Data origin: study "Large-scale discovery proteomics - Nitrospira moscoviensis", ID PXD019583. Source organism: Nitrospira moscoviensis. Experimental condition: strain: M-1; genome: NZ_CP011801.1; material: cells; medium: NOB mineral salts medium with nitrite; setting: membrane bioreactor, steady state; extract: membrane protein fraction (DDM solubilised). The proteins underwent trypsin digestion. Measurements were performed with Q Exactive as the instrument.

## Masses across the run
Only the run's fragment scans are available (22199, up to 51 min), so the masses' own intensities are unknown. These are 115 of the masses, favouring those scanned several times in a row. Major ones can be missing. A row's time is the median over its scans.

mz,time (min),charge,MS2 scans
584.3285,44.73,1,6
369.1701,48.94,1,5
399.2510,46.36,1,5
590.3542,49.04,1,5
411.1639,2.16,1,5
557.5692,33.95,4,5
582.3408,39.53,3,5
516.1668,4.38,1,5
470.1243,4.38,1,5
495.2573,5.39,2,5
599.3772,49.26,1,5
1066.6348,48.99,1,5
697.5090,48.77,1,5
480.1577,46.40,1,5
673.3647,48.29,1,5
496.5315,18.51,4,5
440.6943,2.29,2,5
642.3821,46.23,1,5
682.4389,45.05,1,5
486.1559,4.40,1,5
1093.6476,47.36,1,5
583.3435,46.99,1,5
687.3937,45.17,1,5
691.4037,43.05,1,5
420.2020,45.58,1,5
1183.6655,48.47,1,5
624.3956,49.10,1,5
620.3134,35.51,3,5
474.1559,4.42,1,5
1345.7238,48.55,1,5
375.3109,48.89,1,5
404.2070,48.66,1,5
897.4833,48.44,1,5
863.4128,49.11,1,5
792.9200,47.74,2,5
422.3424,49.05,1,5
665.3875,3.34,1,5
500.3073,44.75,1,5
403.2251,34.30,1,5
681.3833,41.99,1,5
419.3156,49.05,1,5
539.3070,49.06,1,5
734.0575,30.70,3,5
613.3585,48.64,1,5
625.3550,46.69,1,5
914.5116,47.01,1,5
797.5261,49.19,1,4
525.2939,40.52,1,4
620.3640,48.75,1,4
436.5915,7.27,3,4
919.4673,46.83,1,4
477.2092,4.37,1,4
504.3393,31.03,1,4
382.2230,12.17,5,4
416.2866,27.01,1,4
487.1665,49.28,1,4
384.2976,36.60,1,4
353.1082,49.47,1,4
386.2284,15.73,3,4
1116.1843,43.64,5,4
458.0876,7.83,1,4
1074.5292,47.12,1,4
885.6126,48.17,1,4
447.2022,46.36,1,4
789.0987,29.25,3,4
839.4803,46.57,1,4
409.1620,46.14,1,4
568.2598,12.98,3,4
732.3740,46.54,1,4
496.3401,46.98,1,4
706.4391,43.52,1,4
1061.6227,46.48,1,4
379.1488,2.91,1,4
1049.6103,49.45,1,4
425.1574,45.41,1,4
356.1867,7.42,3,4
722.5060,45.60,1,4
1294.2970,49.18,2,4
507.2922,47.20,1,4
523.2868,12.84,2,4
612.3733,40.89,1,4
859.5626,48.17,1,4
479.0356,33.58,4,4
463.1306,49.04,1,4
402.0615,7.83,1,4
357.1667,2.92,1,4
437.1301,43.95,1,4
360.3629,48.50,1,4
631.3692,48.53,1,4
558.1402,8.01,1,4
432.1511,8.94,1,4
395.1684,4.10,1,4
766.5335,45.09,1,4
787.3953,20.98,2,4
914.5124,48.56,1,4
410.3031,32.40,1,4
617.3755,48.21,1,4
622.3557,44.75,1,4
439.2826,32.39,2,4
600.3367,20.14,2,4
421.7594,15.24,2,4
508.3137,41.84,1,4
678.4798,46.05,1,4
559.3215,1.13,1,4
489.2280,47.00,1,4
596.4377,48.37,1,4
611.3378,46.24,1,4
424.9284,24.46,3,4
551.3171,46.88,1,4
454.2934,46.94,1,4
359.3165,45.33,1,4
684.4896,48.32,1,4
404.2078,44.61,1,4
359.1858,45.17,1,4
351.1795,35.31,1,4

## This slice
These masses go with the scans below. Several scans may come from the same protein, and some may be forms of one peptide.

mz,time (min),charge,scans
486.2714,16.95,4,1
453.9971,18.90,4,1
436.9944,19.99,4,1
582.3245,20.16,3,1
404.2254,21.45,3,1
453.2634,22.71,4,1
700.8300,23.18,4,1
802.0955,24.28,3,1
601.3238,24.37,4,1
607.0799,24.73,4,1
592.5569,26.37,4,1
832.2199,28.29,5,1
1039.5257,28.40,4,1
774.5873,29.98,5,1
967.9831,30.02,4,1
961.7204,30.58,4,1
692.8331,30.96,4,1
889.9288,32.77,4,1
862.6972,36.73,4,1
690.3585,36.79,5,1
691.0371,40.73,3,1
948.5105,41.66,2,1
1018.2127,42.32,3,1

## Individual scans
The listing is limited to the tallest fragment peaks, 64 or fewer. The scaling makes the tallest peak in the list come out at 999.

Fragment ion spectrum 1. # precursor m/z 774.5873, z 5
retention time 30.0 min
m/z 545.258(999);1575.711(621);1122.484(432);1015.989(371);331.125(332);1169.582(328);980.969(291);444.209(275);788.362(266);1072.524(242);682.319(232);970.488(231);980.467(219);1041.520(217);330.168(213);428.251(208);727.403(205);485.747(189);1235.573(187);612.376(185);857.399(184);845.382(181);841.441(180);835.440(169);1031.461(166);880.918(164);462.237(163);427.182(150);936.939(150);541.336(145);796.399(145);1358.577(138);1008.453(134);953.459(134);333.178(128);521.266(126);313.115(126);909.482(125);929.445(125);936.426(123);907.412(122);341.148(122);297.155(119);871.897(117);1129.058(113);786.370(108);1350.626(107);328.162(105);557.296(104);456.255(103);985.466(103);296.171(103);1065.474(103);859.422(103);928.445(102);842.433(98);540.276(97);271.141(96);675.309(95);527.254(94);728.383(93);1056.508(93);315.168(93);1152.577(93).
Matches: {"IAKDLADNEAQINSELLAAQGKPQDIGGYYHPDDAK": "99%"}
Identified fragments: y3 +DAK = 333.178 | y5 +PD = 545.258 | y6 +H = 682.319 | y7 +Y = 845.382 | y8 +Y = 1008.453 | y9 +G = 1065.474 | y10 +G = 1122.484 | y11 +I = 1235.573 | y14 +PQD = 1575.711 | y14^2 = 788.362 | y16^2 +GK = 880.918 | y18^2 +AQ = 980.467 | y19^2 +A = 1015.989 | y20^2 +L = 1072.524 | b4 = 428.251 | b5 +L = 541.336 | b6 +A = 612.376 | b7 +D = 727.403 | b8 +N = 841.441 | b9 +E = 970.488 | b9^2 = 485.747 | b10 +A = 1041.520 | b10^2 = 521.266 | b11 +Q = 1169.582 | y3-H2O = 315.168 | y17-NH3^2 = 936.426 | b9-NH3 = 953.459 | AAQ internal = 271.141 | NSE-H2O internal = 313.115 | AAQG internal = 328.162 | SEL internal = 330.168 | NSE internal = 331.125 | PQD internal = 341.148 | INSE internal = 444.209 | y18^2 M+1 = 980.969

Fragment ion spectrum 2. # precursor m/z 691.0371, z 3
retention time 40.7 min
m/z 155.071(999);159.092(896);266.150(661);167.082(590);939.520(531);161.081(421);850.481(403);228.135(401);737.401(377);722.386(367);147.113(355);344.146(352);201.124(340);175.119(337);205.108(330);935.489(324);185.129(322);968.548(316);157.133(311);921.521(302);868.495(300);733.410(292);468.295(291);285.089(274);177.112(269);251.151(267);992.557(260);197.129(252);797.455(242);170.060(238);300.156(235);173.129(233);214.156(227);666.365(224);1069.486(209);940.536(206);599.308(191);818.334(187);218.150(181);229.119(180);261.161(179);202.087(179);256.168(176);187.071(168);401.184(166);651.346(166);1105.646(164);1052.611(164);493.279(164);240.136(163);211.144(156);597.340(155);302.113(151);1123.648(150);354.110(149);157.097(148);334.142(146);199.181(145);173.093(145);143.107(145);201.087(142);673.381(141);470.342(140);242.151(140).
Matches: {"WDSLGEFLALAASLEHLAK": "99%"}
Identified fragments: y1 +K = 147.113 | y2 +A = 218.150 | y4 +HL = 468.295 | y5 +E = 597.340 | y7 +SL = 797.455 | y8 +A = 868.495 | y9 +A = 939.520 | y10 +L = 1052.611 | y11 +A = 1123.648 | b2 +WD = 302.113 | y2-NH3 = 201.124 | y8-H2O = 850.481 | y9-H2O = 921.521 | y11-H2O = 1105.646 | ALA internal = 256.168 | LGE internal = 300.156 | GEF internal = 334.142 | LEHL internal = 493.279 | imm W = 159.092

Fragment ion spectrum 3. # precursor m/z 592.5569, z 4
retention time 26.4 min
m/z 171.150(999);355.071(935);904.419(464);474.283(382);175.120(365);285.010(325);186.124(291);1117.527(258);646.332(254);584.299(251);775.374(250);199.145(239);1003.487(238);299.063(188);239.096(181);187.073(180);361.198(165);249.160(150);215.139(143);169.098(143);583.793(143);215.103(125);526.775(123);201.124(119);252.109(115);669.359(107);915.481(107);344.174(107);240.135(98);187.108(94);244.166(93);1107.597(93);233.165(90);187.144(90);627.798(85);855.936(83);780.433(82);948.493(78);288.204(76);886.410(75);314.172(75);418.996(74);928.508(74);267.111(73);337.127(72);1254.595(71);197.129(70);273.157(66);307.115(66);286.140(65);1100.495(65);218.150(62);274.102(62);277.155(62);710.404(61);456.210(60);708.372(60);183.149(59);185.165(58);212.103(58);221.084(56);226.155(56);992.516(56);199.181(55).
Matches: {"VVDASGKTLLEHNVEEGDIWR": "99%"}
Identified fragments: y1 +R = 175.120 | y2 +W = 361.198 | y3 +I = 474.283 | y5 +GD = 646.332 | y6 +E = 775.374 | y7 +E = 904.419 | y8 +V = 1003.487 | y9 +N = 1117.527 | y10 +H = 1254.595 | y10^2 = 627.798 | y14^2 = 855.936 | y16^2 +GK = 948.493 | b2 +VV = 199.145 | b3 +D = 314.172 | y2-NH3 = 344.174 | y7-H2O = 886.410 | y9-NH3 = 1100.495 | a2 = 171.150 | GK internal = 186.124 | DA internal = 187.073 | VD-CO internal = 187.108 | TL-CO internal = 187.144 | TL-H2O internal = 197.129 | VD internal = 215.103 | TL internal = 215.139 | HN internal = 252.109 | EH internal = 267.111 | SGK internal = 273.157 | DAS internal = 274.102 | VDA internal = 286.140

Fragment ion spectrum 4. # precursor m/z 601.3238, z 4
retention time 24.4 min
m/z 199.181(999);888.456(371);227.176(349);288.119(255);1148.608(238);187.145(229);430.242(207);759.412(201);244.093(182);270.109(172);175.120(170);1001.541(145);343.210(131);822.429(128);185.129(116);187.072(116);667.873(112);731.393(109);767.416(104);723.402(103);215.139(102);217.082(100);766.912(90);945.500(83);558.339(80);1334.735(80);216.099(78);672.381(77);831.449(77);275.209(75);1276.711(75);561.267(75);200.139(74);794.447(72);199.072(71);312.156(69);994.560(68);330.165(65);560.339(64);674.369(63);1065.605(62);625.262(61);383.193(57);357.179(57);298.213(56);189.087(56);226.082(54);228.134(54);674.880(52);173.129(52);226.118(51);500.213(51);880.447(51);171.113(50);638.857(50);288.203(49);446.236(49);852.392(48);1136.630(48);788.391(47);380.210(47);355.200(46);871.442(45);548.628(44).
Matches: {"ILADTLDQANAKFLESNKSPAR": "99%"}
Identified fragments: y1 +R = 175.120 | y3 +PA = 343.210 | y4 +S = 430.242 | y5 +K = 558.339 | y6 +N = 672.381 | y7 +S = 759.412 | y7^2 = 380.210 | y8 +E = 888.456 | y9 +L = 1001.541 | y10 +F = 1148.608 | y11 +K = 1276.711 | y11^2 = 638.857 | y12^2 +A = 674.369 | y13^2 +N = 731.393 | y14^2 +A = 766.912 | b2 +IL = 227.176 | b3 +A = 298.213 | a2 = 199.181 | LA internal = 185.129 | AD internal = 187.072 | TL-CO internal = 187.145 | DT-CO internal = 189.087 | DT-H2O internal = 199.072 | AK internal = 200.139 | TL internal = 215.139 | DQ-CO internal = 216.099 | DT internal = 217.082 | DQ internal = 244.093 | ADT-H2O internal = 270.109 | ADT internal = 288.119 | DTL-H2O internal = 312.156 | DTL internal = 330.165 | LDQ internal = 357.179 | y14^2 M+1 = 767.416
Further peaks fit a co-eluting peptide: IINEPTAASLAYGLDKK (3+, m/z 602.00): y2 = 275.209 | y5 = 560.339 | y6 = 723.402 | y7 = 794.447 | y9 = 994.560 | y11 = 1136.630 | y13 = 1334.735

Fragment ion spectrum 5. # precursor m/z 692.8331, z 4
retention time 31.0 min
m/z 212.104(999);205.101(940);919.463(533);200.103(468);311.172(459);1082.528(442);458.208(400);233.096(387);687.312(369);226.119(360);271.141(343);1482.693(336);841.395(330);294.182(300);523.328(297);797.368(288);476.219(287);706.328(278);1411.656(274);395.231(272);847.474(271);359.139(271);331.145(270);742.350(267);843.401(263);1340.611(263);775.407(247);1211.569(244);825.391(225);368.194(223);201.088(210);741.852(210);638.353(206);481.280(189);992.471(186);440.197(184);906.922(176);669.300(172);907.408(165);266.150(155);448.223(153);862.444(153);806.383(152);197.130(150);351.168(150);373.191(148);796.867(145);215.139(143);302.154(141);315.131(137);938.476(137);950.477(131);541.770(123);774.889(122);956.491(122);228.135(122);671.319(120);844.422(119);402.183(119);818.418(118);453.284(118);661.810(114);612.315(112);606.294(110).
Matches: {"TMGSVPNVGLMAQAAEEYGSHDKTFK": "99%"}
Identified fragments: y2 +FK = 294.182 | y3 +T = 395.231 | y4 +K = 523.328 | y5 +D = 638.353 | y6 +H = 775.407 | y7 +S = 862.444 | y8 +G = 919.463 | y9 +Y = 1082.528 | y9^2 = 541.770 | y10 +E = 1211.569 | y10^2 = 606.294 | y11 +E = 1340.611 | y12 +A = 1411.656 | y12^2 = 706.328 | y13 +A = 1482.693 | y13^2 = 741.852 | y15^2 +AQ = 841.395 | y16^2 +M = 906.922 | b2 +TM = 233.096 | b5 +GSV = 476.219 | b7 +PN = 687.312 | b9 +VG = 843.401 | b10 +L = 956.491 | y5-NH3^2 = 311.172 | y7-H2O = 844.422 | y11-H2O^2 = 661.810 | y14-H2O^2 = 796.867 | y14-NH3^2 = 797.368 | b4-H2O = 359.139 | b5-H2O = 458.208 | b7-H2O = 669.300 | b9-H2O = 825.391 | b10-H2O = 938.476 | a2 = 205.101 | a5 = 448.223 | VP internal = 197.130 | AQ internal = 200.103 | AE internal = 201.088 | PN internal = 212.104 | NVG internal = 271.141 | GLM internal = 302.154 | MAQ internal = 331.145 | PNVG internal = 368.194 | GLMA internal = 373.191 | MAQA internal = 402.183 | PNVGL internal = 481.280 | PNVGLM internal = 612.315 | y13^2 M+1 = 742.350

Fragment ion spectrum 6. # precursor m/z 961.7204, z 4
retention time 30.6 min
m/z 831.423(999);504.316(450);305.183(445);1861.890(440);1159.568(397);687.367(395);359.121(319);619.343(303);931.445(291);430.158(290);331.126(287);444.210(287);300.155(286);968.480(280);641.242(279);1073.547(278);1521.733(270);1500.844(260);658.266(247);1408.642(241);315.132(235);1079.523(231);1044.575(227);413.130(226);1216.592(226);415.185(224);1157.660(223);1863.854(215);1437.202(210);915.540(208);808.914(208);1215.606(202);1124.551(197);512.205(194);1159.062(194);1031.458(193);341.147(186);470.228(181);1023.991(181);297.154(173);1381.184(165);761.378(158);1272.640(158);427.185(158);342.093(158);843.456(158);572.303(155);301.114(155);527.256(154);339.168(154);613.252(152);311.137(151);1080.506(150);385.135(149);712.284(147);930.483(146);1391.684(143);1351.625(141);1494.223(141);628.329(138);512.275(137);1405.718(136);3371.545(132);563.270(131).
Matches: {"DLADNEAQINSELLAAQGKPQDIGGYYHPDDAKASK selected as M+1": "80%"}
Identified fragments: y3 +ASK = 305.183 | y5 +AK = 504.316 | y6 +D = 619.343 | y8 +PD = 831.423 | y9 +H = 968.480 | y12 +GYY = 1351.625 | y13 +G = 1408.642 | y13^3 = 470.228 | y14 +I = 1521.733 | y14^2 = 761.378 | y17 +PQD = 1861.890 | y17^2 = 931.445 | y19^2 +GK = 1023.991 | y22^2 +AAQ = 1159.062 | y23^2 +L = 1215.606 | y27^2 = 1437.202 | b3 +DLA = 300.155 | b4 +D = 415.185 | b6 +NE = 658.266 | y20-NH3^2 = 1079.523 | b5-NH3 = 512.205 | b6-NH3 = 641.242 | b7-NH3 = 712.284 | ADN internal = 301.114 | NEA internal = 315.132 | NSE internal = 331.126 | PQD internal = 341.147 | DNE internal = 359.121 | ADNE internal = 430.158 | INSE internal = 444.210 | y22^2 M+1 = 1159.568

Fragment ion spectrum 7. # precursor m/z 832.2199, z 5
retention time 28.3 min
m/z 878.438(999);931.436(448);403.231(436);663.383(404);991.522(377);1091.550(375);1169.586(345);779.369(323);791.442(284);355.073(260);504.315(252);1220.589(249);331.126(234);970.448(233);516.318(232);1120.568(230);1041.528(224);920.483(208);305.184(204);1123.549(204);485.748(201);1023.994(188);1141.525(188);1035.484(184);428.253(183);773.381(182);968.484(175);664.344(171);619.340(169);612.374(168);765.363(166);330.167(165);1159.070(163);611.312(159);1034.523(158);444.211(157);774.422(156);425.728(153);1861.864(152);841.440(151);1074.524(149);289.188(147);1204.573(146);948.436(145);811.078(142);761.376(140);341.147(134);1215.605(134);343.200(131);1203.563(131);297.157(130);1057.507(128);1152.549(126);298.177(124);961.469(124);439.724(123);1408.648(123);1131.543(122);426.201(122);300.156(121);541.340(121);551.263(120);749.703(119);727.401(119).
Matches: {"IAKDLADNEAQIN[Deamidated]SELLAAQGKPQDIGGYYHPDDAKASK selected as M+1": "70%", "IAKDLADNEAQINSELLAAQGKPQDIGGYYHPDDAKASK selected as M+2": "20%"}
Identified fragments under the best match: y3 +ASK = 305.184 | y5 +AK = 504.315 | y6 +D = 619.340 | y9 +HPD = 968.484 | y10 +Y = 1131.543 | y13 +GGY = 1408.648 | y14^2 +I = 761.376 | y17 +PQD = 1861.864 | y17^2 = 931.436 | y19^2 +GK = 1023.994 | y21^2 +AQ = 1123.549 | y22^2 +A = 1159.070 | y23^2 +L = 1215.605 | b4 = 428.253 | b5 +L = 541.340 | b6 +A = 612.374 | b7 +D = 727.401 | b8 +N = 841.440 | b9^2 +E = 485.748 | b10 +A = 1041.528 | b11 +Q = 1169.586 | b17^2 = 920.483 | b19^2 +AA = 991.522 | b6-NH3^2 = 298.177 | b11-NH3 = 1152.549 | DLA internal = 300.156 | SEL internal = 330.167 | PQD internal = 341.147 | QIN[Deamidated]S internal = 444.211

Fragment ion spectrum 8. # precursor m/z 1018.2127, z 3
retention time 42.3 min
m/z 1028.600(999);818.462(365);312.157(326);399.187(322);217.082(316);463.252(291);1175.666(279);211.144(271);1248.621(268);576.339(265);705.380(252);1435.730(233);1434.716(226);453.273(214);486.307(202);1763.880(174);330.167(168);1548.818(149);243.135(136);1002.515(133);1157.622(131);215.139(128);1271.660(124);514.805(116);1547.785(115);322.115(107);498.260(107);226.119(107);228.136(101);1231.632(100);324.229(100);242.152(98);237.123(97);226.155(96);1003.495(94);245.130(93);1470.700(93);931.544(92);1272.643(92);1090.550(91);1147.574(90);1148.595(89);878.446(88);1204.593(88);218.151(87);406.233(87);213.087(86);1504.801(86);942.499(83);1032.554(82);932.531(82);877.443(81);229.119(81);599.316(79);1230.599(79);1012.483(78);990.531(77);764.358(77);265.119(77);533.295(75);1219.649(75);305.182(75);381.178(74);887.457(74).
Matches: {"DTISVTGNVLR[Deamidated]DYLTDLFPILEIGTSAK": "40%", "DTISVTGNVLRDYLTDLFPILEIGTSAK selected as M+1": "35%", "DTISVTGN[Deamidated]VLRDYLTDLFPILEIGTSAK": "15%"}
Identified fragments under the best match: y2 +AK = 218.151 | y3 +S = 305.182 | y4 +T = 406.233 | y5 +G = 463.252 | y6 +I = 576.339 | y7 +E = 705.380 | y8 +L = 818.462 | y9 +I = 931.544 | y10 +P = 1028.600 | y10^2 = 514.805 | y11 +F = 1175.666 | b2 +DT = 217.082 | b3 +I = 330.167 | b9 = 887.457 | b11 +LR[Deamidated] = 1157.622 | b12 +D = 1272.643 | b13 +Y = 1435.730 | b14 +L = 1548.818 | b3-H2O = 312.157 | b4-H2O = 399.187 | b5-H2O = 498.260 | PI internal = 211.144 | TI internal = 215.139 | DL internal = 229.119 | LE internal = 243.135 | FP internal = 245.130 | PIL internal = 324.229 | PILE internal = 453.273

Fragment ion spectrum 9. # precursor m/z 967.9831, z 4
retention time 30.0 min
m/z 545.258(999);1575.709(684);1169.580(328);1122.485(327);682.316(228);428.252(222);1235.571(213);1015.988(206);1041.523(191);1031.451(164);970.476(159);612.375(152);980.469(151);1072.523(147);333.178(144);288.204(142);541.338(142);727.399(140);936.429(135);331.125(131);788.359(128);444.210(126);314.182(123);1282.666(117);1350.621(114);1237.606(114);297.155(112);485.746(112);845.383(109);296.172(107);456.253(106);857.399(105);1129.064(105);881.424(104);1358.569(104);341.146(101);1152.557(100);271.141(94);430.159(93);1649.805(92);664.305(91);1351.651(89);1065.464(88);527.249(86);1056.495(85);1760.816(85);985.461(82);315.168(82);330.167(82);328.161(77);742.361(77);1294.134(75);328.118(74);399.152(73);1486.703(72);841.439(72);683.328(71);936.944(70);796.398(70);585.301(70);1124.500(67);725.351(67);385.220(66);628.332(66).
The same neutral mass as scan 1, at another charge and at about the same time. Recurring here: that scan's y9, y10, y11, y14, y14^2, y18^2, y19^2 and y20^2.
Matches: {"IAKDLADNEAQINSELLAAQGKPQDIGGYYHPDDAK": "99%"}
Identified fragments: y3 +DAK = 333.178 | y5 +PD = 545.258 | y6 +H = 682.316 | y7 +Y = 845.383 | y9 +GY = 1065.464 | y10 +G = 1122.485 | y11 +I = 1235.571 | y14 +PQD = 1575.709 | y14^2 = 788.359 | y16 +GK = 1760.816 | y18^2 +AQ = 980.469 | y19^2 +A = 1015.988 | y20^2 +L = 1072.523 | y21^2 +L = 1129.064 | y24^2 +NSE = 1294.134 | b4 = 428.252 | b5 +L = 541.338 | b6 +A = 612.375 | b7 +D = 727.399 | b8 +N = 841.439 | b9 +E = 970.476 | b9^2 = 485.746 | b10 +A = 1041.523 | b11 +Q = 1169.580 | b11^2 = 585.301 | b12 +I = 1282.666 | y3-H2O = 315.168 | y5-H2O = 527.249 | y6-H2O = 664.305 | y17-NH3^2 = 936.429 | b11-NH3 = 1152.557 | AAQ internal = 271.141 | QGK internal = 314.182 | AAQG internal = 328.161 | SEL internal = 330.167 | NSE internal = 331.125 | PQD internal = 341.146 | AQGK internal = 385.220 | PDDA internal = 399.152 | ADNE internal = 430.159 | INSE internal = 444.210

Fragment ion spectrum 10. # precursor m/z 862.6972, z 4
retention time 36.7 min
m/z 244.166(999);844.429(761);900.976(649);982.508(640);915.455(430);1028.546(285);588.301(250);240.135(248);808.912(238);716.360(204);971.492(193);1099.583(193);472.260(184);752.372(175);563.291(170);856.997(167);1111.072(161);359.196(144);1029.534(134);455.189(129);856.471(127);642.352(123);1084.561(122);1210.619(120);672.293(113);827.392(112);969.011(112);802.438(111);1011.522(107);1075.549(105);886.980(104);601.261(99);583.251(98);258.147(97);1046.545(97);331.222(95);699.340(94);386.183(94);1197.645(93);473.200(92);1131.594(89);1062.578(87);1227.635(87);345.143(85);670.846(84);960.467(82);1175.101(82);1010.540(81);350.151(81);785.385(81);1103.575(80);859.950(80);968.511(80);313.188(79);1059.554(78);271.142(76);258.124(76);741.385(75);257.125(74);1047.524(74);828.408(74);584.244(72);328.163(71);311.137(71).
Matches: {"KVGEIDNRGSHFYLALYWAQALAQQTQDPK": "99%"}
Identified fragments: y2 +PK = 244.166 | y3 +D = 359.196 | y5 +TQ = 588.301 | y6 +Q = 716.360 | y7 +Q = 844.429 | y8 +A = 915.455 | y9 +L = 1028.546 | y10 +A = 1099.583 | y11 +Q = 1227.635 | b6 = 642.352 | b12^2 = 670.846 | b13^2 +Y = 752.372 | b14^2 +L = 808.912 | b15^3 +A = 563.291 | b16^2 +L = 900.976 | b17^2 +Y = 982.508 | b18^2 +W = 1075.549 | b19^2 +A = 1111.072 | b20^2 +Q = 1175.101 | b21^2 +A = 1210.619 | y6-NH3 = 699.340 | y7-NH3 = 827.392 | y9-H2O = 1010.540 | y9-NH3 = 1011.522 | QQ internal = 257.125 | WA internal = 258.124 | AQA internal = 271.142 | QAL internal = 313.188 | AQQ internal = 328.163 | TQD internal = 345.143 | YW internal = 350.151 | DNR internal = 386.183 | QTQD internal = 473.200

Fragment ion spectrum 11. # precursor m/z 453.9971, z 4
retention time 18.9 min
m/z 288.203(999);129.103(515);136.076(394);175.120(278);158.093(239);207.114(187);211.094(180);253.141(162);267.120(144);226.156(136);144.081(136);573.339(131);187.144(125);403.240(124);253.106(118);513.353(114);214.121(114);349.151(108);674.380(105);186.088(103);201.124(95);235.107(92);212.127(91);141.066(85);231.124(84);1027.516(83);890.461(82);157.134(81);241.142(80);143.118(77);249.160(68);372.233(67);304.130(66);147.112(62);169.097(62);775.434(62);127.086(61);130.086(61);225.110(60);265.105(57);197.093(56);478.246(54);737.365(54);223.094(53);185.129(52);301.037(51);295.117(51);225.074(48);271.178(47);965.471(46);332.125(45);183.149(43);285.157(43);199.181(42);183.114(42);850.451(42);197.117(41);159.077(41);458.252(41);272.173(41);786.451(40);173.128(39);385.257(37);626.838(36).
Matches: {"VNAYLPKHDTTGLDIR": "99%"}
Identified fragments: y1 +R = 175.120 | y2 +I = 288.203 | y5 +GLD = 573.339 | y6 +T = 674.380 | y7 +T = 775.434 | y8 +D = 890.461 | y9 +H = 1027.516 | y11^2 +PK = 626.838 | b2 +VN = 214.121 | b3 +A = 285.157 | b7 = 786.451 | y1-NH3 = 158.093 | y2-NH3 = 271.178 | b2-NH3 = 197.093 | NAY internal = 349.151 | PKHD internal = 478.246 | imm Y = 136.076

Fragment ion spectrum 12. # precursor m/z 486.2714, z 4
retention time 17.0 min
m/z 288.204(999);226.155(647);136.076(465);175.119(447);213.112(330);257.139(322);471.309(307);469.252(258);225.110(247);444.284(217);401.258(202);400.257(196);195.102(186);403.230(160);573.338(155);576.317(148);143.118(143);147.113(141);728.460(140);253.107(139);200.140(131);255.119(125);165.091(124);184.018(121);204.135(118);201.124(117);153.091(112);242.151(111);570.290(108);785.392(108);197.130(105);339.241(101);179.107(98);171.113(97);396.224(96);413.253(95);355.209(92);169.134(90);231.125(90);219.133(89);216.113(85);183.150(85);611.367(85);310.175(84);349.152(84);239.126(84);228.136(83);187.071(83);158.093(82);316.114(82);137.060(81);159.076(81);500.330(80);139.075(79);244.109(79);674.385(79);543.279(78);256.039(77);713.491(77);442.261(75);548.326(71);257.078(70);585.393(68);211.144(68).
Matches: {"KVNAYLPKHDTTGLDIR selected as M+1": "90%"}
Identified fragments: y1 +R = 175.119 | y2 +I = 288.204 | y3 +D = 403.230 | y5 +GL = 573.338 | y6 +T = 674.385 | b4 = 413.253 | b5 +Y = 576.317 | y1-NH3 = 158.093 | b2-NH3 = 211.144 | b4-NH3 = 396.224 | LPK internal = 339.241 | NAY internal = 349.152 | imm Y = 136.076

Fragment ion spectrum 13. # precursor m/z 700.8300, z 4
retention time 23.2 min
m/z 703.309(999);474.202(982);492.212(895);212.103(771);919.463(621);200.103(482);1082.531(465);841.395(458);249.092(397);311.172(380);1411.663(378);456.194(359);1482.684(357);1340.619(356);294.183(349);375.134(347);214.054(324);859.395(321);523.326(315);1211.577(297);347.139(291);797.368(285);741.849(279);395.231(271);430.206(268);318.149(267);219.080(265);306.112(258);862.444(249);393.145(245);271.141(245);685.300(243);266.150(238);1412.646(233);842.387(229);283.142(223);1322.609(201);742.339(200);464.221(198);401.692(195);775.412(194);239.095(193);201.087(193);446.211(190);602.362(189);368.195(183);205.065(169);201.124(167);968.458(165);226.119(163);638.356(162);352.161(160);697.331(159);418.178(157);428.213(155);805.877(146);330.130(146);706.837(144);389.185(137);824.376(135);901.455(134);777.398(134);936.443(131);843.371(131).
Against scan 5, the neutral mass is about 31.99 Da heavier. Shared peaks include that scan's y8, y9, y10, y11, y12, y13, y13^2 and y15^2.
Matches: {"TM[Oxidation]GSVPNVGLM[Oxidation]AQAAEEYGSHDKTFK": "99%"}
Identified fragments: y2 +FK = 294.183 | y3 +T = 395.231 | y4 +K = 523.326 | y5 +D = 638.356 | y6 +H = 775.412 | y7 +S = 862.444 | y8 +G = 919.463 | y9 +Y = 1082.531 | y10 +E = 1211.577 | y11 +E = 1340.619 | y12 +A = 1411.663 | y13 +A = 1482.684 | y13^2 = 741.849 | y14^2 +Q = 805.877 | y15^2 +A = 841.395 | b2 +TM[Oxidation] = 249.092 | b3 +G = 306.112 | b4 +S = 393.145 | b5 +V = 492.212 | b7 +PN = 703.309 | b9 +VG = 859.395 | y8-H2O = 901.455 | y11-H2O = 1322.609 | y12-H2O^2 = 697.331 | y14-NH3^2 = 797.368 | b4-H2O = 375.134 | b5-CH4SO = 428.213 | b5-H2O = 474.202 | b7-H2O = 685.300 | a5 = 464.221 | AQ internal = 200.103 | AE internal = 201.087 | M[Oxidation]G internal = 205.065 | PN internal = 212.103 | M[Oxidation]A internal = 219.080 | NVG internal = 271.141 | VPN internal = 311.172 | GLM[Oxidation] internal = 318.149 | AEE internal = 330.130 | M[Oxidation]AQ internal = 347.139 | PNVG internal = 368.195 | GLM[Oxidation]A internal = 389.185 | M[Oxidation]AQA internal = 418.178

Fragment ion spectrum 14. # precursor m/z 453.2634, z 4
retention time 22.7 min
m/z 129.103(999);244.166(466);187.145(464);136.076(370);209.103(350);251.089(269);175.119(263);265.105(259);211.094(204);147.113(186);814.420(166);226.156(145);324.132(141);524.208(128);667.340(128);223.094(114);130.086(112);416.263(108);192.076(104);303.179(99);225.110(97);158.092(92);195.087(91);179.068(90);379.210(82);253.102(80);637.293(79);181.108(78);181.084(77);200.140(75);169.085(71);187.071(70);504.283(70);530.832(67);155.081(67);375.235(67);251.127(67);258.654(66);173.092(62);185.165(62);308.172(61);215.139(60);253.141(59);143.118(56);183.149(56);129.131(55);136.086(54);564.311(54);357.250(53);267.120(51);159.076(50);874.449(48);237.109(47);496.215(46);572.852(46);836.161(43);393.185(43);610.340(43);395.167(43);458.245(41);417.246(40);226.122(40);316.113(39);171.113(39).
Matches: {"AHDAELIKKVNAYLPK": "99%"}
Identified fragments: y1 +K = 147.113 | y2 +P = 244.166 | y3 +L = 357.250 | y9^2 = 530.832 | b2 +AH = 209.103 | b3 +D = 324.132 | b4 +A = 395.167 | b5 +E = 524.208 | b6 +L = 637.293 | b11^2 = 610.340 | y1-H2O = 129.103 | y1-NH3 = 130.086 | y2-H2O = 226.156 | a2 = 181.108 | a5 = 496.215 | DAE internal = 316.113 | imm Y = 136.076

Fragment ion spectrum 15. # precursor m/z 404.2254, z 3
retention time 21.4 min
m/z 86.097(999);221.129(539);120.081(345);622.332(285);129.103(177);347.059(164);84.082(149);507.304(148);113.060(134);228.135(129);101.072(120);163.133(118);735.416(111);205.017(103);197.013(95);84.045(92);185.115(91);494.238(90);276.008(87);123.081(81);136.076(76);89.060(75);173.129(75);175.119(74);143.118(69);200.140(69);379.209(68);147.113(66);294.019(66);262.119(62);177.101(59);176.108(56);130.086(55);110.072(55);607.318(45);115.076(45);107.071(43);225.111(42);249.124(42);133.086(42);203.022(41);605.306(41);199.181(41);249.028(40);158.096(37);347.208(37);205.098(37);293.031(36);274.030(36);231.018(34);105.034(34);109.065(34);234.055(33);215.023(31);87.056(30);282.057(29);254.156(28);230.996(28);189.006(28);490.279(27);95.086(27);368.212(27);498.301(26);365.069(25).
Matches: not identified

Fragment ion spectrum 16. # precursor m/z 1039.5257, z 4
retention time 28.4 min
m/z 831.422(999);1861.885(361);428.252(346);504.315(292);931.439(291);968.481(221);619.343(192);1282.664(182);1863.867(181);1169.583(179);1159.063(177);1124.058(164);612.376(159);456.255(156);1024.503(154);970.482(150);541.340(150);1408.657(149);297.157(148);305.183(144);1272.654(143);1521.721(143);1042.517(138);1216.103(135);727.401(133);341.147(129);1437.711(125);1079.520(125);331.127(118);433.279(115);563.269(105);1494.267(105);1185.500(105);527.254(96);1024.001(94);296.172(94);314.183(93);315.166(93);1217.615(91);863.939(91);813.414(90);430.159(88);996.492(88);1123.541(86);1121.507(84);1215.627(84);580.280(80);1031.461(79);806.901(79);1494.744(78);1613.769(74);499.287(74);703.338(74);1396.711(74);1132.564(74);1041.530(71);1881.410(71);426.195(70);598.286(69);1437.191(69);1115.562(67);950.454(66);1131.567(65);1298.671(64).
Compared with scan 9, this peptide measures about 286.17 Da heavier. The peaks in common include that scan's b4, b5, b6, b7, b9, b10, b11 and b12. Shifted by that mass: that scan's y3 to 619.343 (y6 here), y5 to 831.422 (y8 here), y6 to 968.481 (y9 here), y10 to 1408.657 (y13 here), y11 to 1521.721 (y14 here).
Matches: {"IAKDLADNEAQINSELLAAQGKPQDIGGYYHPDDAKASK": "99%"}
Identified fragments: y3 +ASK = 305.183 | y4 +K = 433.279 | y5 +A = 504.315 | y6 +D = 619.343 | y8 +PD = 831.422 | y9 +H = 968.481 | y13 = 1408.657 | y14 +I = 1521.721 | y17 +PQD = 1861.885 | y17^2 = 931.439 | y19^2 +GK = 1024.001 | y21^2 +AQ = 1123.541 | y22^2 +A = 1159.063 | y23^2 +L = 1215.627 | y27^2 = 1437.191 | b4 = 428.252 | b5 +L = 541.340 | b6 +A = 612.376 | b7 +D = 727.401 | b9 +NE = 970.482 | b10 +A = 1041.530 | b11 +Q = 1169.583 | b12 +I = 1282.664 | b13 +N = 1396.711 | b15^2 +SE = 806.901 | y8-H2O = 813.414 | y9-H2O = 950.454 | y20-NH3^2 = 1079.520 | b10-NH3 = 1024.503 | QGK internal = 314.183 | AKD internal = 315.166 | NSE internal = 331.127 | PQD internal = 341.147 | ADNE internal = 430.159 | PDDAKA internal = 598.286

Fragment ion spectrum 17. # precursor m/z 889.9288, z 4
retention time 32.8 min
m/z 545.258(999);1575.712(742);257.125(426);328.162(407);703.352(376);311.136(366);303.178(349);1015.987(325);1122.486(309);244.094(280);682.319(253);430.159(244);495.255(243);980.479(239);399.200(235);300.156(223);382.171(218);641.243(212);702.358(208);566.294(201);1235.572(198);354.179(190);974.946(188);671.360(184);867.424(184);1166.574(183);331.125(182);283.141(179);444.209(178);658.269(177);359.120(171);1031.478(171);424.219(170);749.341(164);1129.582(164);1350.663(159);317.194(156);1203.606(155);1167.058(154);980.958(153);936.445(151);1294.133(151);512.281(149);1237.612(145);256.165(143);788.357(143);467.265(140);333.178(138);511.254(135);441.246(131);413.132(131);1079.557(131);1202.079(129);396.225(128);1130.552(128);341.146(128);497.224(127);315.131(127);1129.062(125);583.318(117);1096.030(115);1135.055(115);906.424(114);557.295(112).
Against scan 1, the neutral mass is about 312.21 Da lighter. The peaks in common include scan 1's y3, y5, y6, y10, y11, y14, y14^2 and y19^2. Shifted by that mass: scan 1's b6 to 300.156 (b3 here), b9 to 658.269 (b6 here).
Matches: {"DLADNEAQINSELLAAQGKPQDIGGYYHPDDAK": "90%"}
Identified fragments: y3 +DAK = 333.178 | y5 +PD = 545.258 | y6 +H = 682.319 | y10 = 1122.486 | y11 +I = 1235.572 | y14 +PQD = 1575.712 | y14^2 = 788.357 | y19^2 = 1015.987 | y21^2 +LL = 1129.062 | y24^2 +NSE = 1294.133 | y25^2 +I = 1350.663 | b3 +DLA = 300.156 | b6 +DNE = 658.269 | y17-NH3^2 = 936.445 | b6-NH3 = 641.243 | b24-H2O^2 = 1237.612 | LAA internal = 256.165 | AQG internal = 257.125 | NEA internal = 315.131 | AAQG internal = 328.162 | NSE internal = 331.125 | PQD internal = 341.146 | DNE internal = 359.120 | ADNE internal = 430.159 | INSE internal = 444.209 | PQDIG internal = 511.254

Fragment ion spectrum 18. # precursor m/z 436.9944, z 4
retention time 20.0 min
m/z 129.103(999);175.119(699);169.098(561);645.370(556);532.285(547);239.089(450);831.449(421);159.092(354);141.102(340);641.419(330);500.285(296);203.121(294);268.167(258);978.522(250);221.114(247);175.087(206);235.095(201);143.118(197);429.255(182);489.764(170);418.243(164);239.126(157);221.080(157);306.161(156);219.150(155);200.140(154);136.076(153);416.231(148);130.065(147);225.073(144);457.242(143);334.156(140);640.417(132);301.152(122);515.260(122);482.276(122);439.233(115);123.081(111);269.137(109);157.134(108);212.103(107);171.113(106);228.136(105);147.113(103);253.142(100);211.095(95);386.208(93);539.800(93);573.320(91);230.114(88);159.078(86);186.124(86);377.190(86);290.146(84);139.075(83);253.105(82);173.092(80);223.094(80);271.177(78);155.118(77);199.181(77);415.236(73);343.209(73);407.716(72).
Matches: {"AKATGAPAVFWLNKDR": "99%"}
Identified fragments: y1 +R = 175.119 | y2 +D = 290.146 | y3 +K = 418.243 | y4 +N = 532.285 | y5 +L = 645.370 | y6 +W = 831.449 | y6^2 = 416.231 | y7 +F = 978.522 | y7^2 = 489.764 | b2 +AK = 200.140 | b3 +A = 271.177 | b6 +TGA = 500.285 | y4-NH3 = 515.260 | y6-NH3^2 = 407.716 | b6-H2O = 482.276 | ATG-H2O internal = 212.103 | ATG internal = 230.114 | PAV internal = 268.167 | ATGA internal = 301.152 | PAVF internal = 415.236 | imm W = 159.092

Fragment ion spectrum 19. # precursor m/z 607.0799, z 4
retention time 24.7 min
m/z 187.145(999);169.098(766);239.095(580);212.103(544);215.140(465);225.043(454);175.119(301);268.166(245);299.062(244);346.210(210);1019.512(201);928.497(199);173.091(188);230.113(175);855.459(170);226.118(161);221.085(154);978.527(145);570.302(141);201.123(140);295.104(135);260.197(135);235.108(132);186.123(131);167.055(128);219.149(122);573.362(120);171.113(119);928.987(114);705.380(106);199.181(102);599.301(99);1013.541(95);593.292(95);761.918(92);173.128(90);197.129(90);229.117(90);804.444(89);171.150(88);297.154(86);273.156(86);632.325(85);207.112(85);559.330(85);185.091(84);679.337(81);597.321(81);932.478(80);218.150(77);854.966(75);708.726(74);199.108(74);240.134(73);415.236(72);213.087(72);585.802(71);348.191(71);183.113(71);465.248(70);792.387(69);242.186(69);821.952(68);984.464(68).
Matches: {"ATGAPAVFWLNKDRAHDAELIK selected as M+2": "90%"}
Identified fragments: y2 +IK = 260.197 | y3^2 +L = 187.145 | y5 +AE = 573.362 | y12^2 = 705.380 | y13^2 +L = 761.918 | y14^2 +W = 854.966 | y14^3 = 570.302 | y15^2 +F = 928.497 | y17^2 +AV = 1013.541 | b2 +AT = 173.091 | b3 +G = 230.113 | y2-H2O = 242.186 | b3-H2O = 212.103 | GAP internal = 226.118 | APA internal = 240.134 | PAV internal = 268.166 | GAPA internal = 297.154 | PAVF internal = 415.236

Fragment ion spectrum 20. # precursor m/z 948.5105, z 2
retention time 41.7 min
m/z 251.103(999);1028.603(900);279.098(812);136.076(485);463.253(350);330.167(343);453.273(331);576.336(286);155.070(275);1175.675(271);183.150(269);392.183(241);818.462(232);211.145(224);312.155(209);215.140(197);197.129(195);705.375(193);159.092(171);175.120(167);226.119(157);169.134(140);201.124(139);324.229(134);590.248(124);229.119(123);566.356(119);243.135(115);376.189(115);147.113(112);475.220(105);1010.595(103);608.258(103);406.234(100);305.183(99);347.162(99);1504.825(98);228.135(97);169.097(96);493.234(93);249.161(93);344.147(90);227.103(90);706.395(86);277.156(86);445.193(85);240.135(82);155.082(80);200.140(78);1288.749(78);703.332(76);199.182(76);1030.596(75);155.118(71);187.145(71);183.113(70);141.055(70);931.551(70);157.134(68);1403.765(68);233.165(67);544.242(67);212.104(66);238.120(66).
Matches: {"DYLTDLFPILEIGTSAK": "99%"}
Identified fragments: y1 +K = 147.113 | y3 +SA = 305.183 | y4 +T = 406.234 | y5 +G = 463.253 | y6 +I = 576.336 | y7 +E = 705.375 | y8 +L = 818.462 | y9 +I = 931.551 | y10 +P = 1028.603 | y11 +F = 1175.675 | y12 +L = 1288.749 | y13 +D = 1403.765 | y14 +T = 1504.825 | b2 +DY = 279.098 | b3 +L = 392.183 | b4 +T = 493.234 | b5 +D = 608.258 | y2-H2O = 200.140 | y2-NH3 = 201.124 | y10-H2O = 1010.595 | b4-H2O = 475.220 | b5-H2O = 590.248 | b6-H2O = 703.332 | a2 = 251.103 | PI-CO internal = 183.150 | LT-CO internal = 187.145 | LT-H2O internal = 197.129 | PI internal = 211.145 | LT internal = 215.140 | DL internal = 229.119 | LE internal = 243.135 | YL-CO internal = 249.161 | YL internal = 277.156 | LTD-H2O internal = 312.155 | PIL internal = 324.229 | LTD internal = 330.167 | DLF internal = 376.189 | PILE internal = 453.273 | PILEI internal = 566.356 | imm Y = 136.076

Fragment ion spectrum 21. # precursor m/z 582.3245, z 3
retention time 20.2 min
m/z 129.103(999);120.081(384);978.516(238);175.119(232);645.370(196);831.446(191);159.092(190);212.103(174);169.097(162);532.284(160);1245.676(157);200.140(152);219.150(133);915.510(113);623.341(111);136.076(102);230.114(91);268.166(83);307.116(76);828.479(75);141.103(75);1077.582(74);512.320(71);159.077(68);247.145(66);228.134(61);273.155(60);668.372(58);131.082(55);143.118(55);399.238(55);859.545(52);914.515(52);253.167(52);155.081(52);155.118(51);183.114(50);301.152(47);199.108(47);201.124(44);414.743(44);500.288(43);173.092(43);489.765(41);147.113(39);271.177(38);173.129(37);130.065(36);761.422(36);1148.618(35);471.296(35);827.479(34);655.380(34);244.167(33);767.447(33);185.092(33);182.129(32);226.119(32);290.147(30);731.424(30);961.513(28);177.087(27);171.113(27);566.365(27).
The same neutral mass as scan 18, in a different charge state and at about the same time. The peaks in common include scan 18's b6, y1, y2, y4, y5, y6, y7 and y7^2.
Matches: {"AKATGAPAVFWLNKDR": "99%"}
Identified fragments: y1 +R = 175.119 | y2 +D = 290.147 | y4 +NK = 532.284 | y5 +L = 645.370 | y6 +W = 831.446 | y7 +F = 978.516 | y7^2 = 489.765 | y8 +V = 1077.582 | y9 +A = 1148.618 | y10 +P = 1245.676 | y10^2 = 623.341 | b2 +AK = 200.140 | b3 +A = 271.177 | b6 +TGA = 500.288 | b8 +PA = 668.372 | b9 +V = 767.447 | b10 +F = 914.515 | b2-H2O = 182.129 | b2-NH3 = 183.114 | b3-H2O = 253.167 | TG-CO internal = 131.082 | AP-CO internal = 141.103 | AV-CO internal = 143.118 | AT-H2O internal = 155.081 | TG internal = 159.077 | AP internal = 169.097 | AV internal = 171.113 | AT internal = 173.092 | ATG-H2O internal = 212.103 | VF-CO internal = 219.150 | GAP internal = 226.119 | LN internal = 228.134 | ATG internal = 230.114 | VF internal = 247.145 | PAV internal = 268.166 | ATGA internal = 301.152 | imm F = 120.081 | imm W = 159.092

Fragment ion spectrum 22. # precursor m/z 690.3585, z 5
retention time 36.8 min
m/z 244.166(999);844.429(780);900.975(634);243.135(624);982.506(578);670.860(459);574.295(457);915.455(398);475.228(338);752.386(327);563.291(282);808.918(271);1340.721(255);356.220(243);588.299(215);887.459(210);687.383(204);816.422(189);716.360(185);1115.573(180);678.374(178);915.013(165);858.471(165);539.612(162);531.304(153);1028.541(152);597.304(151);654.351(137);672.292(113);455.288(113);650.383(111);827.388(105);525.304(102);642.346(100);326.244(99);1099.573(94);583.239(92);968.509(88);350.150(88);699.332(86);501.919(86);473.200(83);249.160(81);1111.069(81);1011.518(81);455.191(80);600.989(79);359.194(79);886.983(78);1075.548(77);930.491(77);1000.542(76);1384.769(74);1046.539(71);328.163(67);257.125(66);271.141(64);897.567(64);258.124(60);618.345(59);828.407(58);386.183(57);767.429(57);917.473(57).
The same neutral mass as scan 10, at another charge and at about the same time. Recurring here: scan 10's b19^2, y2, y3, y5, y6, y8, y9 and y10.
Matches: {"KVGEIDNRGSHFYLALYWAQALAQQTQDPK": "99%"}
Identified fragments: y2 +PK = 244.166 | y3 +D = 359.194 | y5 +TQ = 588.299 | y6 +Q = 716.360 | y8 +AQ = 915.455 | y9 +L = 1028.541 | y10 +A = 1099.573 | b6 = 642.346 | b11^2 = 597.304 | b13^3 +FY = 501.919 | b14^2 +L = 808.918 | b14^3 = 539.612 | b15^3 +A = 563.291 | b16^2 +L = 900.975 | b16^3 = 600.989 | b17^2 +Y = 982.506 | b18^2 +W = 1075.548 | b19^2 +A = 1111.069 | y6-NH3 = 699.332 | y7-NH3 = 827.388 | y9-NH3 = 1011.518 | QQ internal = 257.125 | WA internal = 258.124 | AQA internal = 271.141 | AQQ internal = 328.163 | YW internal = 350.150 | WAQ internal = 386.183 | QTQD internal = 473.200
Further peaks fit a co-eluting peptide: IEIVLYPKDLAEIVNADR (3+, m/z 691.06): b2 = 243.135 | b3 = 356.220 | b4 = 455.288 | y4 = 475.228 | y5 = 574.295 | y6 = 687.383 | y7 = 816.422 | y8 = 887.459 | y9 = 1000.542 | y10 = 1115.573 | y12 = 1340.721 | b12 = 1384.769

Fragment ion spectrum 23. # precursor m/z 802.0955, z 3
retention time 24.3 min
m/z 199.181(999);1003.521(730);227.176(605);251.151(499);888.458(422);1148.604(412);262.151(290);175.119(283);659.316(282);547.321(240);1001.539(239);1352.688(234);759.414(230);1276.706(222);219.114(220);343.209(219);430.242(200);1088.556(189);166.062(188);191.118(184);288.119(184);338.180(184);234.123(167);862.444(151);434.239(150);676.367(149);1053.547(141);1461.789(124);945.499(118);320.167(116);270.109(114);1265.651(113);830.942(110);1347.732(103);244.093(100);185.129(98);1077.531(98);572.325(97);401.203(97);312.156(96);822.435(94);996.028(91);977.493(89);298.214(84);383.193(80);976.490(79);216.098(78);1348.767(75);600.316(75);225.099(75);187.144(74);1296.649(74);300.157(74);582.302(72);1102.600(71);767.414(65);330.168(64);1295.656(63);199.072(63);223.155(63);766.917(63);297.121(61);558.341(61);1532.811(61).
Matches: {"ILADTLDQANAKFLESNKSPAR selected as M+2": "98%"}
Identified fragments: y1 +R = 175.119 | y3 +PA = 343.209 | y4 +S = 430.242 | y5 +K = 558.341 | y7 +SN = 759.414 | y8 +E = 888.458 | y9 +L = 1001.539 | y10 +F = 1148.604 | y11 +K = 1276.706 | y12 +A = 1347.732 | y13 +N = 1461.789 | y14 +A = 1532.811 | y14^2 = 766.917 | y15^2 +Q = 830.942 | y20^2 = 1088.556 | b2 +IL = 227.176 | b3 +A = 298.214 | b15^2 = 822.435 | a2 = 199.181 | LA internal = 185.129 | DQ-CO internal = 216.098 | DQ internal = 244.093 | ADT-H2O internal = 270.109 | ADT internal = 288.119 | LAD internal = 300.157 | DTL-H2O internal = 312.156 | DTL internal = 330.168 | LADT internal = 401.203 | y14^2 M+1 = 767.414

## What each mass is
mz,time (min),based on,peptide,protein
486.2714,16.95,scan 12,KVNAYLPKHDTTGLDIR selected as M+1,idh
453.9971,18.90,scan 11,VNAYLPKHDTTGLDIR,idh
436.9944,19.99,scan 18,AKATGAPAVFWLNKDR,idh
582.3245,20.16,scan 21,AKATGAPAVFWLNKDR,idh
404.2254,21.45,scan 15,unassigned,-
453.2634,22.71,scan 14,AHDAELIKKVNAYLPK,idh
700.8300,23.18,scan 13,TM[Oxidation]GSVPNVGLM[Oxidation]AQAAEEYGSHDKTFK,idh
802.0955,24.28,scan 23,ILADTLDQANAKFLESNKSPAR selected as M+2,idh
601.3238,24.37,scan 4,ILADTLDQANAKFLESNKSPAR,idh
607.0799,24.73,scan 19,ATGAPAVFWLNKDRAHDAELIK selected as M+2,idh
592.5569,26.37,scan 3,VVDASGKTLLEHNVEEGDIWR,idh
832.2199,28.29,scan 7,IAKDLADNEAQIN[Deamidated]SELLAAQGKPQDIGGYYHPDDAKASK selected as M+1 (uncertain),idh
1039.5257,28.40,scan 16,IAKDLADNEAQINSELLAAQGKPQDIGGYYHPDDAKASK,idh
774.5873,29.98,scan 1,IAKDLADNEAQINSELLAAQGKPQDIGGYYHPDDAK,idh
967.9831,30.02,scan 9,IAKDLADNEAQINSELLAAQGKPQDIGGYYHPDDAK,idh
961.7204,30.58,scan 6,DLADNEAQINSELLAAQGKPQDIGGYYHPDDAKASK selected as M+1 (uncertain),"idh, if the peptide is right"
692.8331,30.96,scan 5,TMGSVPNVGLMAQAAEEYGSHDKTFK,idh
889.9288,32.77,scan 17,DLADNEAQINSELLAAQGKPQDIGGYYHPDDAK,idh
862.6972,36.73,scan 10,KVGEIDNRGSHFYLALYWAQALAQQTQDPK,idh
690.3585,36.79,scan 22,KVGEIDNRGSHFYLALYWAQALAQQTQDPK,idh
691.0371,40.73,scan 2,WDSLGEFLALAASLEHLAK,idh
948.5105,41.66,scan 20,DYLTDLFPILEIGTSAK,idh
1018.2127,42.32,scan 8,DTISVTGNVLR[Deamidated]DYLTDLFPILEIGTSAK (modification uncertain),idh

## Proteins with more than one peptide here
- Scans 1, 2, 3, 4, 5, 7, 8, 9, 10, 11, 12, 13, 14, 16, 17, 18, 19, 20, 21, 22 and 23: 15 peptides of Isocitrate dehydrogenase [NADP] (idh, A0A0K2G8E9). These scans cover residues 404-429, 438-458, 478-518, 538-565, 602-620, 629-680 and 688-726 of its 743 residues. Scan 6 may belong here too.